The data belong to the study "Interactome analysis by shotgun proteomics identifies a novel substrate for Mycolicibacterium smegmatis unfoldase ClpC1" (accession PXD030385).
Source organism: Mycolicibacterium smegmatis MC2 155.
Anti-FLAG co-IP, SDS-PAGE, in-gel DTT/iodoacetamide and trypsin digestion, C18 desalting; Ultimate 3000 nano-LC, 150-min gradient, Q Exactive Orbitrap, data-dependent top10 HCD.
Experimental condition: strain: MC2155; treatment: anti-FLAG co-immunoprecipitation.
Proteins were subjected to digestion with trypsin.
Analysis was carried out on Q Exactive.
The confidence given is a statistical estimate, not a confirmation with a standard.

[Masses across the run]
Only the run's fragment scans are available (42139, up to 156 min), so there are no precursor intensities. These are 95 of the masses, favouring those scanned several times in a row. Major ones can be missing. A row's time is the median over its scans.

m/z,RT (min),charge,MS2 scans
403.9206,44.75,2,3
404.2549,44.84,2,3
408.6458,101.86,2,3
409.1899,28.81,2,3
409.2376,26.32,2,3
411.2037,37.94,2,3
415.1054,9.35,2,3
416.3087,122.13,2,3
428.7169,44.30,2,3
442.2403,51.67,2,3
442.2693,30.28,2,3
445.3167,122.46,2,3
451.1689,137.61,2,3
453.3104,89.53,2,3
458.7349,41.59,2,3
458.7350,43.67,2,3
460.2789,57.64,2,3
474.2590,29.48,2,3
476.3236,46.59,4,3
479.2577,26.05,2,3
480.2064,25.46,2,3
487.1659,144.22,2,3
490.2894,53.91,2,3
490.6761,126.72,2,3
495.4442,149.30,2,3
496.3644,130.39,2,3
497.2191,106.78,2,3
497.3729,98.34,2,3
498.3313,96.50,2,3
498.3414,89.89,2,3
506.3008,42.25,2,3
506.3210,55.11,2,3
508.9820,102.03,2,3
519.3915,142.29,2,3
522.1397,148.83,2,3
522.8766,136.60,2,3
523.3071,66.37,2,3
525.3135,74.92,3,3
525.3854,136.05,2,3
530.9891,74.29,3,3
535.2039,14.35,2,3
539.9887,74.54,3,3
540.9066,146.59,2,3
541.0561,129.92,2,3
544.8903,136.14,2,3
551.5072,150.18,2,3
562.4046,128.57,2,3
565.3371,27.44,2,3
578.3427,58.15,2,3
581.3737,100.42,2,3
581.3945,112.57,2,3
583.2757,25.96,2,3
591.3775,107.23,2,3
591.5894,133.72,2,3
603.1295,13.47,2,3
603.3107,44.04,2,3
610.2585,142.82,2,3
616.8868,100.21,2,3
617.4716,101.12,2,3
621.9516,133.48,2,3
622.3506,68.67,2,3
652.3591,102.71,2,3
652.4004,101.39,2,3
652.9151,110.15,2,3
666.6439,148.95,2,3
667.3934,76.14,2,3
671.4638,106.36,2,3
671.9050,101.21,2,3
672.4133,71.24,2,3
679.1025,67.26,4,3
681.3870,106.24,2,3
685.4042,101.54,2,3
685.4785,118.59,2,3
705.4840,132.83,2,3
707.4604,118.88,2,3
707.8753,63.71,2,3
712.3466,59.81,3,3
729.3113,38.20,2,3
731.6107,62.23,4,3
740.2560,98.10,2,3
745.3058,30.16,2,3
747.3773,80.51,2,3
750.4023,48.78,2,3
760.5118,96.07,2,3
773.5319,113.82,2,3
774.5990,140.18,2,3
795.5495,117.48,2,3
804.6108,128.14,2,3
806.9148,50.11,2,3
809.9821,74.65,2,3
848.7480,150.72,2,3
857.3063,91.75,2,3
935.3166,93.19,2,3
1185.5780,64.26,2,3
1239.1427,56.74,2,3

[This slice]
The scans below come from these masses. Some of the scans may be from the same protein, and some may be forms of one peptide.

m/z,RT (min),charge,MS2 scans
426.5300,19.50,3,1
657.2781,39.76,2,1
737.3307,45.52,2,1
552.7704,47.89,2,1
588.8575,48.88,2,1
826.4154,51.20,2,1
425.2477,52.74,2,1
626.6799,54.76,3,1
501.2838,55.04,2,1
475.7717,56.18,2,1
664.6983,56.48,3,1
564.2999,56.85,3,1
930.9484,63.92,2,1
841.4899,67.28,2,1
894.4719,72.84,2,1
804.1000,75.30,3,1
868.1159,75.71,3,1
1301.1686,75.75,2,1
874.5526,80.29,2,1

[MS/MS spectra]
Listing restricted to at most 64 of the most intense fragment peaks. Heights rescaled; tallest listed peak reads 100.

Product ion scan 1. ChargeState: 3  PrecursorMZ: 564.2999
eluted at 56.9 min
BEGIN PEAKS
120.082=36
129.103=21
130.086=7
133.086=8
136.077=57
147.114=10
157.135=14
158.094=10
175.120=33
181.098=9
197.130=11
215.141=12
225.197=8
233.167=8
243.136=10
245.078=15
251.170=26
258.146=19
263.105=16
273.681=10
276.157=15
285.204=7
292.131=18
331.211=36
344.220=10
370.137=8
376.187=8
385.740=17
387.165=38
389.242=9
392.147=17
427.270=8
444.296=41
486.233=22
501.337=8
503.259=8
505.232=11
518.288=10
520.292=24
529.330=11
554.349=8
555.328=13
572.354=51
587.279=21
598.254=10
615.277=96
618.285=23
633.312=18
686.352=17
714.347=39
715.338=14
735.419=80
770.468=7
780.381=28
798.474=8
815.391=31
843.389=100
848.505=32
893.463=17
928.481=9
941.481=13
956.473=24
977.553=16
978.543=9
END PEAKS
Rank 1: RDDVEVEIYQIGVR (firm, 99%)
Source protein: 5-oxoprolinase (ATP-hydrolyzing) (MSMEI_3879, I7G417)
Annotation: 175.120 -> y1 | 331.211 -> y3 | 444.296 -> y4 | 572.354 -> y5 | 735.419 -> y6 | 848.505 -> y7 | 977.553 -> y8 | 387.165 -> b3 | 486.233 -> b4 | 615.277 -> b5 | 714.347 -> b6 | 843.389 -> b7 | 956.473 -> b8 | 158.094 -> y1-NH3 | 427.270 -> y4-NH3 | 555.328 -> y5-NH3 | 370.137 -> b3-NH3 | 598.254 -> b5-NH3 | 587.279 -> a5 | 686.352 -> a6 | 815.391 -> a7 | 928.481 -> a8 | 215.141 -> int. EI-CO | 243.136 -> int. EI | 292.131 -> int. YQ | 136.077 -> imm. Y

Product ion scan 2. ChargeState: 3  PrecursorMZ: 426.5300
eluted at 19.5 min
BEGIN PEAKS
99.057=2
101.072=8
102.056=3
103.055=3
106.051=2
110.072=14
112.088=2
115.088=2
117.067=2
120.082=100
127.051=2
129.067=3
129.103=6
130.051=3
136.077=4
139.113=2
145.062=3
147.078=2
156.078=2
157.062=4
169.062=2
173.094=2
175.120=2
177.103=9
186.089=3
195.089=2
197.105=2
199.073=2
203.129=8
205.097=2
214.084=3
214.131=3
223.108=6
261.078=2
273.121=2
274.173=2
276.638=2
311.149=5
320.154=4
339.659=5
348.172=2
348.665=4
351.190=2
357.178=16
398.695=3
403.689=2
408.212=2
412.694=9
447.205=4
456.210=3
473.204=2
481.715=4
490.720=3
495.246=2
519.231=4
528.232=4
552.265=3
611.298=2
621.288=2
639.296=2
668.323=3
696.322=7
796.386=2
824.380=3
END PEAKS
Rank 1: GRHGSGSGQSPGHG (good, 90%)
Source protein: Hornerin (HRNR, Q86YZ3, Homo sapiens), a common contaminant
Annotation: 214.131 -> b2 | 351.190 -> b3 | 408.212 -> b4 | 495.246 -> b5 | 552.265 -> b6 | 276.638 -> b6++ | 639.296 -> b7 | 320.154 -> b7++ | 696.322 -> b8 | 348.665 -> b8++ | 824.380 -> b9 | 412.694 -> b9++ | 456.210 -> b10++ | 195.089 -> y2-H2O | 197.105 -> b2-NH3 | 99.057 -> b2-NH3++ | 621.288 -> b7-H2O | 311.149 -> b7-H2O++ | 339.659 -> b8-H2O++ | 403.689 -> b9-H2O++ | 447.205 -> b10-H2O++ | 668.323 -> a8 | 796.386 -> a9 | 273.121 -> int. SGQ | 101.072 -> imm. Q | 110.072 -> imm. H | 112.088 -> imm. R-NH3

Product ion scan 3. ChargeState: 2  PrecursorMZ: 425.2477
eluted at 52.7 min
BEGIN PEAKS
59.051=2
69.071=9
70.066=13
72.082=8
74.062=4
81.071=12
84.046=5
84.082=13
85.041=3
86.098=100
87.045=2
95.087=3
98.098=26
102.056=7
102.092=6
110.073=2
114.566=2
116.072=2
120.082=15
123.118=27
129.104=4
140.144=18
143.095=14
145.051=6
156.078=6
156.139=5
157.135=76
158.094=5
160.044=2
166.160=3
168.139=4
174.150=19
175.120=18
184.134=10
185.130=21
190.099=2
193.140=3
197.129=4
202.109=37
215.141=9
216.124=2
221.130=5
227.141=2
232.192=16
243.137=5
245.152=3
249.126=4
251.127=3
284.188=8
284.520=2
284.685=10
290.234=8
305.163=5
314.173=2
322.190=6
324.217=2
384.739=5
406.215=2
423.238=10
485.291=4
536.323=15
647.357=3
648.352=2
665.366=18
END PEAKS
Rank 1: ALELTFR (firm, 98%)
Source protein: ATP-dependent protease ATP-binding subunit ClpC2 (MSMEI_2723, I7G7G0)
Annotation: 175.120 -> y1 | 322.190 -> y2 | 423.238 -> y3 | 536.323 -> y4 | 665.366 -> y5 | 185.130 -> b2 | 314.173 -> b3 | 158.094 -> y1-NH3 | 305.163 -> y2-NH3 | 406.215 -> y3-NH3 | 647.357 -> y5-H2O | 157.135 -> a2 | 197.129 -> int. LT-H2O | 215.141 -> int. LT | 221.130 -> int. TF-CO | 243.137 -> int. LE | 249.126 -> int. TF | 74.062 -> imm. T | 84.046 -> imm. E-H2O | 86.098 -> imm. L/I | 102.056 -> imm. E | 120.082 -> imm. F

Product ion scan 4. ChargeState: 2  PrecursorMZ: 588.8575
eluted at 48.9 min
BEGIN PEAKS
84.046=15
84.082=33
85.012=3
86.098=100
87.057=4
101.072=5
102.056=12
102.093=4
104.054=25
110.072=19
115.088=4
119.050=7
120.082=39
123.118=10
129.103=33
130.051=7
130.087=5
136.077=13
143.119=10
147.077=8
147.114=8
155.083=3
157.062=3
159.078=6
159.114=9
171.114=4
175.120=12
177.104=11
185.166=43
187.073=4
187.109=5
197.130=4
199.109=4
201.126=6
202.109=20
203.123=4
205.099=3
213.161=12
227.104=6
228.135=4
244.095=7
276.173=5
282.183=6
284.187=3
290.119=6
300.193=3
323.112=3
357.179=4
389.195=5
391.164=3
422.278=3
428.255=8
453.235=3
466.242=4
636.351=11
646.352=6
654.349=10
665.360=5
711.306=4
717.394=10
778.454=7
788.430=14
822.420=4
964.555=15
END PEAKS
Rank 1: LVSVINEFKK (firm, 99%)
Source protein: ATP synthase subunit alpha (atpA, A0R202)
Annotation: 147.114 -> y1 | 422.278 -> y3 | 665.360 -> y5 | 778.454 -> y6 | 964.555 -> y8 | 213.161 -> b2 | 300.193 -> b3 | 129.103 -> y1-H2O | 130.087 -> y1-NH3 | 282.183 -> b3-H2O | 185.166 -> a2 | 357.179 -> int. INE | 391.164 -> int. NEF | 84.046 -> imm. E-H2O | 84.082 -> imm. K-NH3 | 86.098 -> imm. L/I | 87.057 -> imm. N | 102.056 -> imm. E | 120.082 -> imm. F

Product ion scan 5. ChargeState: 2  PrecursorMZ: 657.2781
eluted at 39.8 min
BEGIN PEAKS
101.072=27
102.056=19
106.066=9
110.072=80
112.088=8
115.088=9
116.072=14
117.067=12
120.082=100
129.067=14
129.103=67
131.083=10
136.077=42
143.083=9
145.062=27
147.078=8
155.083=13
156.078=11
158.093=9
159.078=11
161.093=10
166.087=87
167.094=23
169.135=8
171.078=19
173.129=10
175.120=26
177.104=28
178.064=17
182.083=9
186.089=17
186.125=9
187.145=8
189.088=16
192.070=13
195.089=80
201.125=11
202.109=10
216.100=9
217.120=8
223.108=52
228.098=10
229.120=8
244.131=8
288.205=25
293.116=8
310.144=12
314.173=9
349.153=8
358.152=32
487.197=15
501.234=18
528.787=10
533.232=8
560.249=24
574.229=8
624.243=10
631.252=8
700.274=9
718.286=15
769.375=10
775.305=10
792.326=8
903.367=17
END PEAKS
Rank 1: GHYESGSGQTSGF (firm, 99%)
Source protein: Hornerin (HRNR, Q86YZ3, Homo sapiens), a common contaminant
Annotation: 166.087 -> y1 | 223.108 -> y2 | 310.144 -> y3 | 195.089 -> b2 | 358.152 -> b3 | 487.197 -> b4 | 574.229 -> b5 | 631.252 -> b6 | 718.286 -> b7 | 775.305 -> b8 | 903.367 -> b9 | 700.274 -> b7-H2O | 167.094 -> a2 | 117.067 -> int. SG-CO | 145.062 -> int. SG | 158.093 -> int. GQ-CO | 161.093 -> int. TS-CO | 171.078 -> int. TS-H2O | 186.089 -> int. GQ | 189.088 -> int. TS | 293.116 -> int. YE | 101.072 -> imm. Q | 102.056 -> imm. E | 110.072 -> imm. H | 120.082 -> imm. F | 136.077 -> imm. Y

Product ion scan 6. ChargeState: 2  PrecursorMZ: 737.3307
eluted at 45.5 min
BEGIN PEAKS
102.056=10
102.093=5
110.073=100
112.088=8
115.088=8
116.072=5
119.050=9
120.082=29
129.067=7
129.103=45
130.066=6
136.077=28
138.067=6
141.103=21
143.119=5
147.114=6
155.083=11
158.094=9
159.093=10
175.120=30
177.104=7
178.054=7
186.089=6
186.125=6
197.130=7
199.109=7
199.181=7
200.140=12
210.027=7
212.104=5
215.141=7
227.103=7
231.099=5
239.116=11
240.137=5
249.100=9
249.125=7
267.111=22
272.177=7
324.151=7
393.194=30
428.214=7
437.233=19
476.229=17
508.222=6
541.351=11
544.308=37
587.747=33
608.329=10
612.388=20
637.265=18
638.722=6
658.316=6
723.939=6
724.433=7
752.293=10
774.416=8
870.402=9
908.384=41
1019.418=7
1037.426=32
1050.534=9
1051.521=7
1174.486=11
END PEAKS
Rank 1: LWHEGVDEDSMR (firm, 99%)
Source protein: 5-oxoprolinase (ATP-hydrolyzing) (MSMEI_3879, I7G417)
Annotation: 175.120 -> y1 | 393.194 -> y3 | 508.222 -> y4 | 637.265 -> y5 | 752.293 -> y6 | 908.384 -> y8 | 1037.426 -> y9 | 1174.486 -> y10 | 587.747 -> y10++ | 437.233 -> b3 | 158.094 -> y1-NH3 | 1019.418 -> y9-H2O | 272.177 -> a2 | 239.116 -> int. HE-CO | 249.100 -> int. HE-H2O | 267.111 -> int. HE | 102.056 -> imm. E | 110.073 -> imm. H | 112.088 -> imm. R-NH3 | 159.093 -> imm. W

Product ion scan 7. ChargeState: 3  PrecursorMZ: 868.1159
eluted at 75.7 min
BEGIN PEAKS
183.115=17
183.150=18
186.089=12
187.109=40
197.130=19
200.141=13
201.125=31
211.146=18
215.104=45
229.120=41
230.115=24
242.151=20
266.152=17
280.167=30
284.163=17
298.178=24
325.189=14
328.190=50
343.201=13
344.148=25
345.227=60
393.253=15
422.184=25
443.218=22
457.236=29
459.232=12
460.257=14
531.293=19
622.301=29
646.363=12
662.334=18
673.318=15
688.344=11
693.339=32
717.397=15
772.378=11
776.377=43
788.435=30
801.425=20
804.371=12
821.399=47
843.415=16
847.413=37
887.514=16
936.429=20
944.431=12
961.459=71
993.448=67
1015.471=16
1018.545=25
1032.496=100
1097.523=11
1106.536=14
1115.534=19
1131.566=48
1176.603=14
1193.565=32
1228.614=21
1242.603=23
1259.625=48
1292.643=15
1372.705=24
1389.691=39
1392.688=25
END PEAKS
Rank 1: LDLDVDTAASNIIQVANANMADAVR at M+2 (firm, 99%)
Source protein: 5-oxoprolinase (ATP-hydrolyzing) (MSMEI_3879, I7G417)
Annotation: 345.227 -> y3 | 460.257 -> y4 | 531.293 -> y5 | 266.152 -> y5++ | 662.334 -> y6 | 776.377 -> y7 | 847.413 -> y8 | 961.459 -> y9 | 1032.496 -> y10 | 1131.566 -> y11 | 1259.625 -> y12 | 1372.705 -> y13 | 229.120 -> b2 | 457.236 -> b4 | 772.378 -> b7 | 843.415 -> b8 | 1115.534 -> b11 | 1228.614 -> b12 | 944.431 -> y9-NH3 | 1015.471 -> y10-NH3 | 1242.603 -> y12-NH3 | 1097.523 -> b11-H2O | 201.125 -> a2 | 186.089 -> int. AN | 187.109 -> int. DV-CO | 215.104 -> int. DV | 230.115 -> int. AAS | 242.151 -> int. IQ | 328.190 -> int. LDV | 344.148 -> int. DLD | 443.218 -> int. DLDV

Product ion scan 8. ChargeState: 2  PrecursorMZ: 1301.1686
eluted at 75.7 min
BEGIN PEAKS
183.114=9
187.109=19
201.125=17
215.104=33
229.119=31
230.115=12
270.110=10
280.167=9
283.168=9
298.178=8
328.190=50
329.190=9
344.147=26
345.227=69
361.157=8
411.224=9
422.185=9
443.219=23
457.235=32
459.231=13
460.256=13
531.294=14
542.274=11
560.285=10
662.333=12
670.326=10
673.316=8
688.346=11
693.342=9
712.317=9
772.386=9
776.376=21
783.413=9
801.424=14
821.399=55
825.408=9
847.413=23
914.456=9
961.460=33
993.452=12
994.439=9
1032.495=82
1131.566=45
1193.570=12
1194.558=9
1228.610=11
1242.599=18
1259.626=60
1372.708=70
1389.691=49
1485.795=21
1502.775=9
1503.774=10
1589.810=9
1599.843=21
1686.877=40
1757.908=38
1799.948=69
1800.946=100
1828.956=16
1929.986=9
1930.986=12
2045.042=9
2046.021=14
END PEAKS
Rank 1: LDLDVDTAASNIIQVANANMADAVR at M+1 (firm, 99%)
Source protein: 5-oxoprolinase (ATP-hydrolyzing) (MSMEI_3879, I7G417)
Annotation: 345.227 -> y3 | 460.256 -> y4 | 531.294 -> y5 | 662.333 -> y6 | 776.376 -> y7 | 847.413 -> y8 | 961.460 -> y9 | 1032.495 -> y10 | 1131.566 -> y11 | 1259.626 -> y12 | 1372.708 -> y13 | 1485.795 -> y14 | 1599.843 -> y15 | 1686.877 -> y16 | 1757.908 -> y17 | 1828.956 -> y18 | 1929.986 -> y19 | 2045.042 -> y20 | 229.119 -> b2 | 457.235 -> b4 | 772.386 -> b7 | 914.456 -> b9 | 1228.610 -> b12 | 1242.599 -> y12-NH3 | 825.408 -> b8-H2O | 201.125 -> a2 | 187.109 -> int. DV-CO | 215.104 -> int. DV | 230.115 -> int. AAS | 328.190 -> int. LDV | 344.147 -> int. DLD | 443.219 -> int. DLDV | 1930.986 -> y19 13C

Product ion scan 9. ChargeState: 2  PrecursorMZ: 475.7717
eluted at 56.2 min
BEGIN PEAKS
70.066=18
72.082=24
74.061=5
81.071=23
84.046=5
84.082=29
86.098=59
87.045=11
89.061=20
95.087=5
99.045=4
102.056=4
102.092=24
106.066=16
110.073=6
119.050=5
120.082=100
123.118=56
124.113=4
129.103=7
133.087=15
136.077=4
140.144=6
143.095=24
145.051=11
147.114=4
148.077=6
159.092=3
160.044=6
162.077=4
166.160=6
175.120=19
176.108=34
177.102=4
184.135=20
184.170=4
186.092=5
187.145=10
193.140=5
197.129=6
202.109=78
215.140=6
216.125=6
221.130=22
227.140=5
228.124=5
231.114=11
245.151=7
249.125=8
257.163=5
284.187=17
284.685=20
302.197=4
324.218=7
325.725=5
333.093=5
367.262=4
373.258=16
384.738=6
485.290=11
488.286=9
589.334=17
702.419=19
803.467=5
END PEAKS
Rank 1: FTLTDVVR (firm, 99%)
Source protein: Fatty acid synthase (MSMEI_4637, I7GCU8)
Annotation: 175.120 -> y1 | 373.258 -> y3 | 488.286 -> y4 | 589.334 -> y5 | 702.419 -> y6 | 803.467 -> y7 | 249.125 -> b2 | 257.163 -> y2-NH3 | 231.114 -> b2-H2O | 221.130 -> a2 | 72.082 -> imm. V | 74.061 -> imm. T | 86.098 -> imm. L/I | 120.082 -> imm. F

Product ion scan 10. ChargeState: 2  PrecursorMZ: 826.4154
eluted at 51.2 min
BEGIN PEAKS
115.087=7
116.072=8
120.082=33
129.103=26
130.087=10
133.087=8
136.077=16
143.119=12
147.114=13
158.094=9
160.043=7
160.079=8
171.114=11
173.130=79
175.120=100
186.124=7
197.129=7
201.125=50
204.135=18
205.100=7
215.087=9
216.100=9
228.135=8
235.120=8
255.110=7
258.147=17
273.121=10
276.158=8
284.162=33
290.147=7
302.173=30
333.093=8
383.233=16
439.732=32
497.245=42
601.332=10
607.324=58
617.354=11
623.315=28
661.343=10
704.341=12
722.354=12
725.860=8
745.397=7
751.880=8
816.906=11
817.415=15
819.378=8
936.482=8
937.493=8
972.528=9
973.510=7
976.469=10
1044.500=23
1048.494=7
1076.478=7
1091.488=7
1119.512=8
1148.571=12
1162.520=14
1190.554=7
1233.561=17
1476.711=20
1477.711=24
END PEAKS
Rank 1: SLTVAADDRDGFLDR at M+1 (firm, 99%)
Source protein: 5-oxoprolinase (ATP-hydrolyzing) (MSMEI_3879, I7G417)
Annotation: 175.120 -> y1 | 290.147 -> y2 | 607.324 -> y5 | 722.354 -> y6 | 439.732 -> y7++ | 497.245 -> y8++ | 725.860 -> y13++ | 201.125 -> b2 | 302.173 -> b3 | 1044.500 -> b10 | 1476.711 -> b14 | 158.094 -> y1-NH3 | 273.121 -> y2-NH3 | 704.341 -> y6-H2O | 1091.488 -> y9-NH3 | 1162.520 -> y10-NH3 | 1233.561 -> y11-NH3 | 284.162 -> b3-H2O | 383.233 -> b4-H2O | 173.130 -> a2 | 816.906 -> p-H2O++ | 143.119 -> int. VA-CO | 171.114 -> int. VA | 205.100 -> int. GF | 120.082 -> imm. F | 1477.711 -> b14 13C

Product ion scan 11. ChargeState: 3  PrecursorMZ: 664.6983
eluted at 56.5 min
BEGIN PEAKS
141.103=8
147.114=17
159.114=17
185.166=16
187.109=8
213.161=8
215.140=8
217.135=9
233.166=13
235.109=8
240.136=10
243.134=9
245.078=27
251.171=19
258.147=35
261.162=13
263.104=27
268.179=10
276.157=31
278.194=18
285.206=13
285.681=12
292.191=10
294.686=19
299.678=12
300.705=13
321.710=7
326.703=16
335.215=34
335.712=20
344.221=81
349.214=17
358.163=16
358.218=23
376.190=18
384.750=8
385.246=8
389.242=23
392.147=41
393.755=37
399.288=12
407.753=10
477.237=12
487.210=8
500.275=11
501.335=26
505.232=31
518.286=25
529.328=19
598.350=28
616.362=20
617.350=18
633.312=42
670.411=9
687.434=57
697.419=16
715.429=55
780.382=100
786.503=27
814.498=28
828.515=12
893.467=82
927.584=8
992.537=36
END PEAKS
Rank 1: not identified

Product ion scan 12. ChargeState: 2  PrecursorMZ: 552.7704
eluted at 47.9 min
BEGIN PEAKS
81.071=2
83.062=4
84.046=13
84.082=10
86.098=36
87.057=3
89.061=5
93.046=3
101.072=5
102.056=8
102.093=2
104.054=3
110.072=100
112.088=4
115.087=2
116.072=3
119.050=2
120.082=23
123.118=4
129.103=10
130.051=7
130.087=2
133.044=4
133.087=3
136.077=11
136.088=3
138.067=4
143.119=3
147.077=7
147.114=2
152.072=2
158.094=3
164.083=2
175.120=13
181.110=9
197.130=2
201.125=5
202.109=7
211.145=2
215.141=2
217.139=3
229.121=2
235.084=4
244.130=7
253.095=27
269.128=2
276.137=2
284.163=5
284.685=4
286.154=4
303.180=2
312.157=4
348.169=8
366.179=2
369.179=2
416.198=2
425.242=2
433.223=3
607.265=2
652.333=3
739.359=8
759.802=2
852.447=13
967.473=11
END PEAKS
Rank 1: HDLSAMFQR (firm, 99%)
Source protein: 5-oxoprolinase (ATP-hydrolyzing) (MSMEI_3879, I7G417)
Annotation: 175.120 -> y1 | 303.180 -> y2 | 652.333 -> y5 | 739.359 -> y6 | 852.447 -> y7 | 967.473 -> y8 | 253.095 -> b2 | 366.179 -> b3 | 158.094 -> y1-NH3 | 286.154 -> y2-NH3 | 433.223 -> y3-NH3 | 235.084 -> b2-H2O | 348.169 -> b3-H2O | 201.125 -> int. LS | 229.121 -> int. DL | 276.137 -> int. FQ | 84.046 -> imm. Q-NH3 | 86.098 -> imm. L/I | 101.072 -> imm. Q | 104.054 -> imm. M | 110.072 -> imm. H | 112.088 -> imm. R-NH3 | 120.082 -> imm. F

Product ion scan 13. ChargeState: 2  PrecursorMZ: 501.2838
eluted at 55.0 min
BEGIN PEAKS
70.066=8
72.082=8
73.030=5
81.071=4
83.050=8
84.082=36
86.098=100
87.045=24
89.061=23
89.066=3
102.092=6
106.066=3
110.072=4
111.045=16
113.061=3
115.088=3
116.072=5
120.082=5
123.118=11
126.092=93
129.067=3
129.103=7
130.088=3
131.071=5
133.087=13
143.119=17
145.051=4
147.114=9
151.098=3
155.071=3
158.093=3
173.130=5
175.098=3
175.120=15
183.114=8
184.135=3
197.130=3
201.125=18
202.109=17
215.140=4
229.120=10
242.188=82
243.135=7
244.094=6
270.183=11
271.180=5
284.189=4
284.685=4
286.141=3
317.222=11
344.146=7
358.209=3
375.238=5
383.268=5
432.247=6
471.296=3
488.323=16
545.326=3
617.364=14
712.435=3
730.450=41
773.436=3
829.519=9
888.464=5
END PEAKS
Rank 1: LDDLIDGIK (firm, 99%)
Source protein: ATP-dependent protease ATP-binding subunit ClpC2 (MSMEI_2723, I7G7G0)
Annotation: 147.114 -> y1 | 317.222 -> y3 | 432.247 -> y4 | 545.326 -> y5 | 773.436 -> y7 | 888.464 -> y8 | 229.120 -> b2 | 344.146 -> b3 | 129.103 -> y1-H2O | 130.088 -> y1-NH3 | 242.188 -> y2-H2O | 201.125 -> a2 | 286.141 -> int. IDG | 84.082 -> imm. K-NH3 | 86.098 -> imm. L/I

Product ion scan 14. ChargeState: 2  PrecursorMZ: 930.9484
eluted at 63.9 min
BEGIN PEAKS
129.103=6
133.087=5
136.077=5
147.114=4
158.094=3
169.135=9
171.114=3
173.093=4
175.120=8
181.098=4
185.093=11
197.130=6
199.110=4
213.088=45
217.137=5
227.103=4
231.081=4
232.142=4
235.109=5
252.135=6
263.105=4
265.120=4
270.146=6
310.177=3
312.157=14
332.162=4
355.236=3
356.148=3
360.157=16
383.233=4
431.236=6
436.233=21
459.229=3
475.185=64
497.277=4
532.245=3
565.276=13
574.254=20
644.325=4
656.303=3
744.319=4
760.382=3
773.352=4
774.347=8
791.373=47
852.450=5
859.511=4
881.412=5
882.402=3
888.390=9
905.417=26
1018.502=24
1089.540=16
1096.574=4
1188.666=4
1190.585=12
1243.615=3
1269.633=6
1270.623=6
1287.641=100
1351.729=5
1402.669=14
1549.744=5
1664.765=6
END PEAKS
Rank 1: VPDFDPTALNPEEGFGR (firm, 99%)
Source protein: ATP-dependent protease ATP-binding subunit ClpC2 (MSMEI_2723, I7G7G0)
Annotation: 175.120 -> y1 | 232.142 -> y2 | 436.233 -> y4 | 565.276 -> y5 | 791.373 -> y7 | 905.417 -> y8 | 1018.502 -> y9 | 1089.540 -> y10 | 1190.585 -> y11 | 1287.641 -> y12 | 644.325 -> y12++ | 1402.669 -> y13 | 1549.744 -> y14 | 1664.765 -> y15 | 881.412 -> y16++ | 197.130 -> b2 | 312.157 -> b3 | 459.229 -> b4 | 574.254 -> b5 | 158.094 -> y1-NH3 | 774.347 -> y7-NH3 | 888.390 -> y8-NH3 | 1269.633 -> y12-H2O | 1270.623 -> y12-NH3 | 169.135 -> a2 | 171.114 -> int. PT-CO | 173.093 -> int. TA | 181.098 -> int. PT-H2O | 185.093 -> int. PD-CO | 199.110 -> int. PT | 213.088 -> int. PD | 227.103 -> int. PE | 235.109 -> int. DF-CO | 252.135 -> int. PTA-H2O | 263.105 -> int. DF | 270.146 -> int. PTA | 356.148 -> int. PEE | 360.157 -> int. PDF | 383.233 -> int. PTAL | 475.185 -> int. PDFD | 497.277 -> int. PTALN

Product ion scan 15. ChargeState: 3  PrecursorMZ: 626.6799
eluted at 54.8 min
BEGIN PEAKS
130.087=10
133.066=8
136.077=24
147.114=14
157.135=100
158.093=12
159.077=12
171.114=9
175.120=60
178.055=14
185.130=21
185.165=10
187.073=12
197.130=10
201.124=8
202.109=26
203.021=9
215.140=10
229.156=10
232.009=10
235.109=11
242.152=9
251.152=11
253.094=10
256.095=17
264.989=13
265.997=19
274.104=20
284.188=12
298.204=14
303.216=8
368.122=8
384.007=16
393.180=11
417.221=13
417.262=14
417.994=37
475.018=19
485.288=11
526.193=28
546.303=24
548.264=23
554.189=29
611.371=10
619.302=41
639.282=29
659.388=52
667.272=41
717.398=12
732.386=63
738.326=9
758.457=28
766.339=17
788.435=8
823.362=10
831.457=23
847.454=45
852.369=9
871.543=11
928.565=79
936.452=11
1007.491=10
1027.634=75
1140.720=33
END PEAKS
Rank 1: AIGEDDHLVGLVLENKR (firm, 99%)
Source protein: Response regulator receiver modulated FAD-dependent pyridine nucleotide-disulfide oxidoreductase (MSMEI_1480, I7FGH9)
Annotation: 175.120 -> y1 | 303.216 -> y2 | 417.262 -> y3 | 546.303 -> y4 | 659.388 -> y5 | 758.457 -> y6 | 871.543 -> y7 | 928.565 -> y8 | 1027.634 -> y9 | 1140.720 -> y10 | 847.454 -> y15++ | 185.130 -> b2 | 242.152 -> b3 | 1007.491 -> b10 | 158.093 -> y1-NH3 | 157.135 -> a2 | 159.077 -> int. GE-CO | 171.114 -> int. IG | 187.073 -> int. GE | 251.152 -> int. HL | 253.094 -> int. DH | 368.122 -> int. DDH

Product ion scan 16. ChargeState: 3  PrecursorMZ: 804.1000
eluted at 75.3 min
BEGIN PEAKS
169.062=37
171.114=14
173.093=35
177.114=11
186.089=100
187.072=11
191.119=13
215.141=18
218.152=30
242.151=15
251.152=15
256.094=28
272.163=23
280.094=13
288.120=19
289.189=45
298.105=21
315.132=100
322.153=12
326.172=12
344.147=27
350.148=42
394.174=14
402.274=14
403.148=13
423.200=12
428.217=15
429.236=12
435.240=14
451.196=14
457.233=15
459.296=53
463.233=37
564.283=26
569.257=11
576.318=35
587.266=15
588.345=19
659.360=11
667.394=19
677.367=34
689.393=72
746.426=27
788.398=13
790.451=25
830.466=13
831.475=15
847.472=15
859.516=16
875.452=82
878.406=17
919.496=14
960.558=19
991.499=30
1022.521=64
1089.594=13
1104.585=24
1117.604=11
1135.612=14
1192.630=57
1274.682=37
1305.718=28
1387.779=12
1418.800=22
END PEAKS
Rank 1: NAEITPDHLLLGLFADTEGLAAK at M+1 (firm, 99%)
Source protein: ATP-dependent protease ATP-binding subunit ClpC2 (MSMEI_2723, I7G7G0)
Annotation: 218.152 -> y2 | 289.189 -> y3 | 402.274 -> y4 | 459.296 -> y5 | 588.345 -> y6 | 689.393 -> y7 | 875.452 -> y9 | 1022.521 -> y10 | 1135.612 -> y11 | 1192.630 -> y12 | 1305.718 -> y13 | 1418.800 -> y14 | 186.089 -> b2 | 315.132 -> b3 | 428.217 -> b4 | 878.406 -> b8 | 991.499 -> b9 | 1104.585 -> b10 | 1274.682 -> b12 | 1387.779 -> b13 | 272.163 -> y3-NH3 | 1117.604 -> y11-H2O | 169.062 -> b2-NH3 | 298.105 -> b3-NH3 | 171.114 -> int. LG | 187.072 -> int. AD | 215.141 -> int. IT | 242.151 -> int. GLA | 251.152 -> int. HL | 288.120 -> int. ADT | 350.148 -> int. PDH | 403.148 -> int. DTEG | 451.196 -> int. TPDH | 463.233 -> int. PDHL | 576.318 -> int. PDHLL

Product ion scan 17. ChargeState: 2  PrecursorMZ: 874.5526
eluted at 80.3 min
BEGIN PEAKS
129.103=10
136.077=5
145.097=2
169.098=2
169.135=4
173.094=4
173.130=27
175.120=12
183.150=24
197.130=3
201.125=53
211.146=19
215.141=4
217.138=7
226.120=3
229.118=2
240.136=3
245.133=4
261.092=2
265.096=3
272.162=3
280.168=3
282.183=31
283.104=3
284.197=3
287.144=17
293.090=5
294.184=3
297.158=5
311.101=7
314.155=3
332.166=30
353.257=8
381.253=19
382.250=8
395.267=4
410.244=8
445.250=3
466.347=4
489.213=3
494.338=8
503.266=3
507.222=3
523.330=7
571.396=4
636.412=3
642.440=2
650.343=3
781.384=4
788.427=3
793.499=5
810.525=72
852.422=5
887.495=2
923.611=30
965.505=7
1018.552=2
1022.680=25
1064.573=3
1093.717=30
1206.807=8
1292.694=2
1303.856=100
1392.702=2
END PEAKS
Rank 1: SLMLPIAVLPAAGILLR (firm, 99%)
Source protein: PTS system, glucose-specific IIBC component (MSMEG_2116, A0QU86)
Annotation: 175.120 -> y1 | 571.396 -> y5 | 642.440 -> y6 | 810.525 -> y8 | 923.611 -> y9 | 1022.680 -> y10 | 1093.717 -> y11 | 1206.807 -> y12 | 1303.856 -> y13 | 201.125 -> b2 | 332.166 -> b3 | 445.250 -> b4 | 793.499 -> y8-NH3 | 314.155 -> b3-H2O | 173.130 -> a2 | 169.098 -> int. PA | 183.150 -> int. LP-CO | 211.146 -> int. LP | 217.138 -> int. LM-CO | 240.136 -> int. PAA | 245.133 -> int. LM | 282.183 -> int. PIA | 284.197 -> int. IAV | 297.158 -> int. PAAG | 381.253 -> int. PIAV | 395.267 -> int. LPIA | 410.244 -> int. PAAGI | 494.338 -> int. PIAVL | 523.330 -> int. PAAGIL

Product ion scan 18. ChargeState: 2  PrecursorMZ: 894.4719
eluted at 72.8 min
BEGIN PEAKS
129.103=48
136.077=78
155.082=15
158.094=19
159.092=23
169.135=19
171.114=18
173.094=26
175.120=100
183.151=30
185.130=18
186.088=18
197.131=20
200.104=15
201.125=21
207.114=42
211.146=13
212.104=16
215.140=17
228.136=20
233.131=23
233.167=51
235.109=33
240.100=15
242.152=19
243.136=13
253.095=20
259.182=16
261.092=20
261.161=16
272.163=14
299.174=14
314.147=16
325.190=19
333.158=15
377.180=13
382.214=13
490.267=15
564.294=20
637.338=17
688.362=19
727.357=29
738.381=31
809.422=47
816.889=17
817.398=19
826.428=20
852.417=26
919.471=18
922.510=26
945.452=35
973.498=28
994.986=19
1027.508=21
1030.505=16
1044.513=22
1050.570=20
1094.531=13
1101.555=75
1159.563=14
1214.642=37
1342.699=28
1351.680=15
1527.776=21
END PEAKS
Rank 1: FIGGAGALGAFVYGFANR (firm, 99%)
Source protein: PTS system, glucose-specific IIBC component (MSMEG_2116, A0QU86)
Annotation: 175.120 -> y1 | 564.294 -> y5 | 727.357 -> y6 | 826.428 -> y7 | 973.498 -> y8 | 1101.555 -> y10 | 1214.642 -> y11 | 1342.699 -> y13 | 1527.776 -> y16 | 261.161 -> b2 | 158.094 -> y1-NH3 | 1027.508 -> y9-NH3 | 233.167 -> a2 | 186.088 -> int. GGA | 200.104 -> int. AGA | 228.136 -> int. IGG | 242.152 -> int. GAL | 299.174 -> int. IGGA | 333.158 -> int. FAN | 136.077 -> imm. Y

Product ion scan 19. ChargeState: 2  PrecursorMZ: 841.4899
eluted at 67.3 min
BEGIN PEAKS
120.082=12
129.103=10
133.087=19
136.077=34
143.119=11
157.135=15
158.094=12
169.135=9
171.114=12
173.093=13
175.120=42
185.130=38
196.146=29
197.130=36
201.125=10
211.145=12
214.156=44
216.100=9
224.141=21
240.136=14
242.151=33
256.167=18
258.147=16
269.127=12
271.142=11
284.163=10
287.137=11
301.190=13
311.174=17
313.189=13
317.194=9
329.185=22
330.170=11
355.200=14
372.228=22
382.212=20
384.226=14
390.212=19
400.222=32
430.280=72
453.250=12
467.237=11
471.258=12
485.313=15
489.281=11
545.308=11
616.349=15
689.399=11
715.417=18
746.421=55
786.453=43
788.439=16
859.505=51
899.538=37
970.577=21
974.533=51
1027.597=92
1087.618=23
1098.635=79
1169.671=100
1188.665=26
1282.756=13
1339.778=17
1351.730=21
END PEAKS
Rank 1: LAASGIAAGAIAVADIAAR (firm, 99%)
Source protein: 5-oxoprolinase (ATP-hydrolyzing) (MSMEI_3879, I7G417)
Annotation: 175.120 -> y1 | 317.194 -> y3 | 430.280 -> y4 | 545.308 -> y5 | 616.349 -> y6 | 715.417 -> y7 | 786.453 -> y8 | 899.538 -> y9 | 970.577 -> y10 | 1027.597 -> y11 | 1098.635 -> y12 | 1169.671 -> y13 | 1282.756 -> y14 | 1339.778 -> y15 | 185.130 -> b2 | 256.167 -> b3 | 400.222 -> b5 | 158.094 -> y1-NH3 | 382.212 -> b5-H2O | 157.135 -> a2 | 372.228 -> a5 | 143.119 -> int. GI-CO | 171.114 -> int. GI | 216.100 -> int. ASG | 240.136 -> int. SGI-H2O | 242.151 -> int. GIA | 258.147 -> int. SGI | 271.142 -> int. AAGA | 287.137 -> int. AASG | 313.189 -> int. GIAA | 329.185 -> int. ASGI

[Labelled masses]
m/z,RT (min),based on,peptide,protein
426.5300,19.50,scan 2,GRHGSGSGQSPGHG,"HRNR of Homo sapiens, a contaminant"
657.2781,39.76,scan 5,GHYESGSGQTSGF,"HRNR of Homo sapiens, a contaminant"
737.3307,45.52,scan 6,LWHEGVDEDSMR,5-oxoprolinase (ATP-hydrolyzing) (I7G417)
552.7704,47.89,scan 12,HDLSAMFQR,5-oxoprolinase (ATP-hydrolyzing) (I7G417)
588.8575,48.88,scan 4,LVSVINEFKK,atpA
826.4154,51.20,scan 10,SLTVAADDRDGFLDR at M+1,5-oxoprolinase (ATP-hydrolyzing) (I7G417)
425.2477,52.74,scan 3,ALELTFR,ATP-dependent protease ATP-binding subunit ClpC2 (I7G7G0)
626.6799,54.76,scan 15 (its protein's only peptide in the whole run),AIGEDDHLVGLVLENKR,Response regulator receiver modulated FAD-dependent pyridine nucleotide-disulfide oxidoreductase (I7FGH9) (rests on one peptide)
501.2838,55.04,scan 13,LDDLIDGIK,ATP-dependent protease ATP-binding subunit ClpC2 (I7G7G0)
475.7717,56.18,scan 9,FTLTDVVR,Fatty acid synthase (I7GCU8)
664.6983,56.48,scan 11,unassigned,-
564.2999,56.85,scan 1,RDDVEVEIYQIGVR,5-oxoprolinase (ATP-hydrolyzing) (I7G417)
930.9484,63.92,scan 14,VPDFDPTALNPEEGFGR,ATP-dependent protease ATP-binding subunit ClpC2 (I7G7G0)
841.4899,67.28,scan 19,LAASGIAAGAIAVADIAAR,5-oxoprolinase (ATP-hydrolyzing) (I7G417)
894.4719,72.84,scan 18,FIGGAGALGAFVYGFANR,"PTS system, glucose-specific IIBC component (A0QU86)"
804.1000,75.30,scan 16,NAEITPDHLLLGLFADTEGLAAK at M+1,ATP-dependent protease ATP-binding subunit ClpC2 (I7G7G0)
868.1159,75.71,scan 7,LDLDVDTAASNIIQVANANMADAVR at M+2,5-oxoprolinase (ATP-hydrolyzing) (I7G417)
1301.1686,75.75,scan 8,LDLDVDTAASNIIQVANANMADAVR at M+1,5-oxoprolinase (ATP-hydrolyzing) (I7G417)
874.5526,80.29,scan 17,SLMLPIAVLPAAGILLR,"PTS system, glucose-specific IIBC component (A0QU86)"

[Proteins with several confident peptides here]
- Scans 1, 6, 7, 8, 10, 12 and 19: 6 peptides of 5-oxoprolinase (ATP-hydrolyzing) (MSMEI_3879, I7G417). These scans cover residues 21-39, 168-192, 251-259, 284-295, 310-324 and 341-354 of its 446 residues.
- Scans 2 and 5: 2 peptides of Hornerin (HRNR, Q86YZ3, Homo sapiens), a common contaminant. These scans cover residues 336-348 and 881-894 of its 2850 residues.
- Scans 3, 13, 14 and 16: 4 peptides of ATP-dependent protease ATP-binding subunit ClpC2 (MSMEI_2723, I7G7G0). These scans cover residues 13-21, 85-101, 122-144 and 182-188 of its 244 residues.
- Scans 17 and 18: 2 peptides of PTS system, glucose-specific IIBC component (MSMEG_2116, A0QU86). These scans cover residues 30-46 and 206-223 of its 527 residues.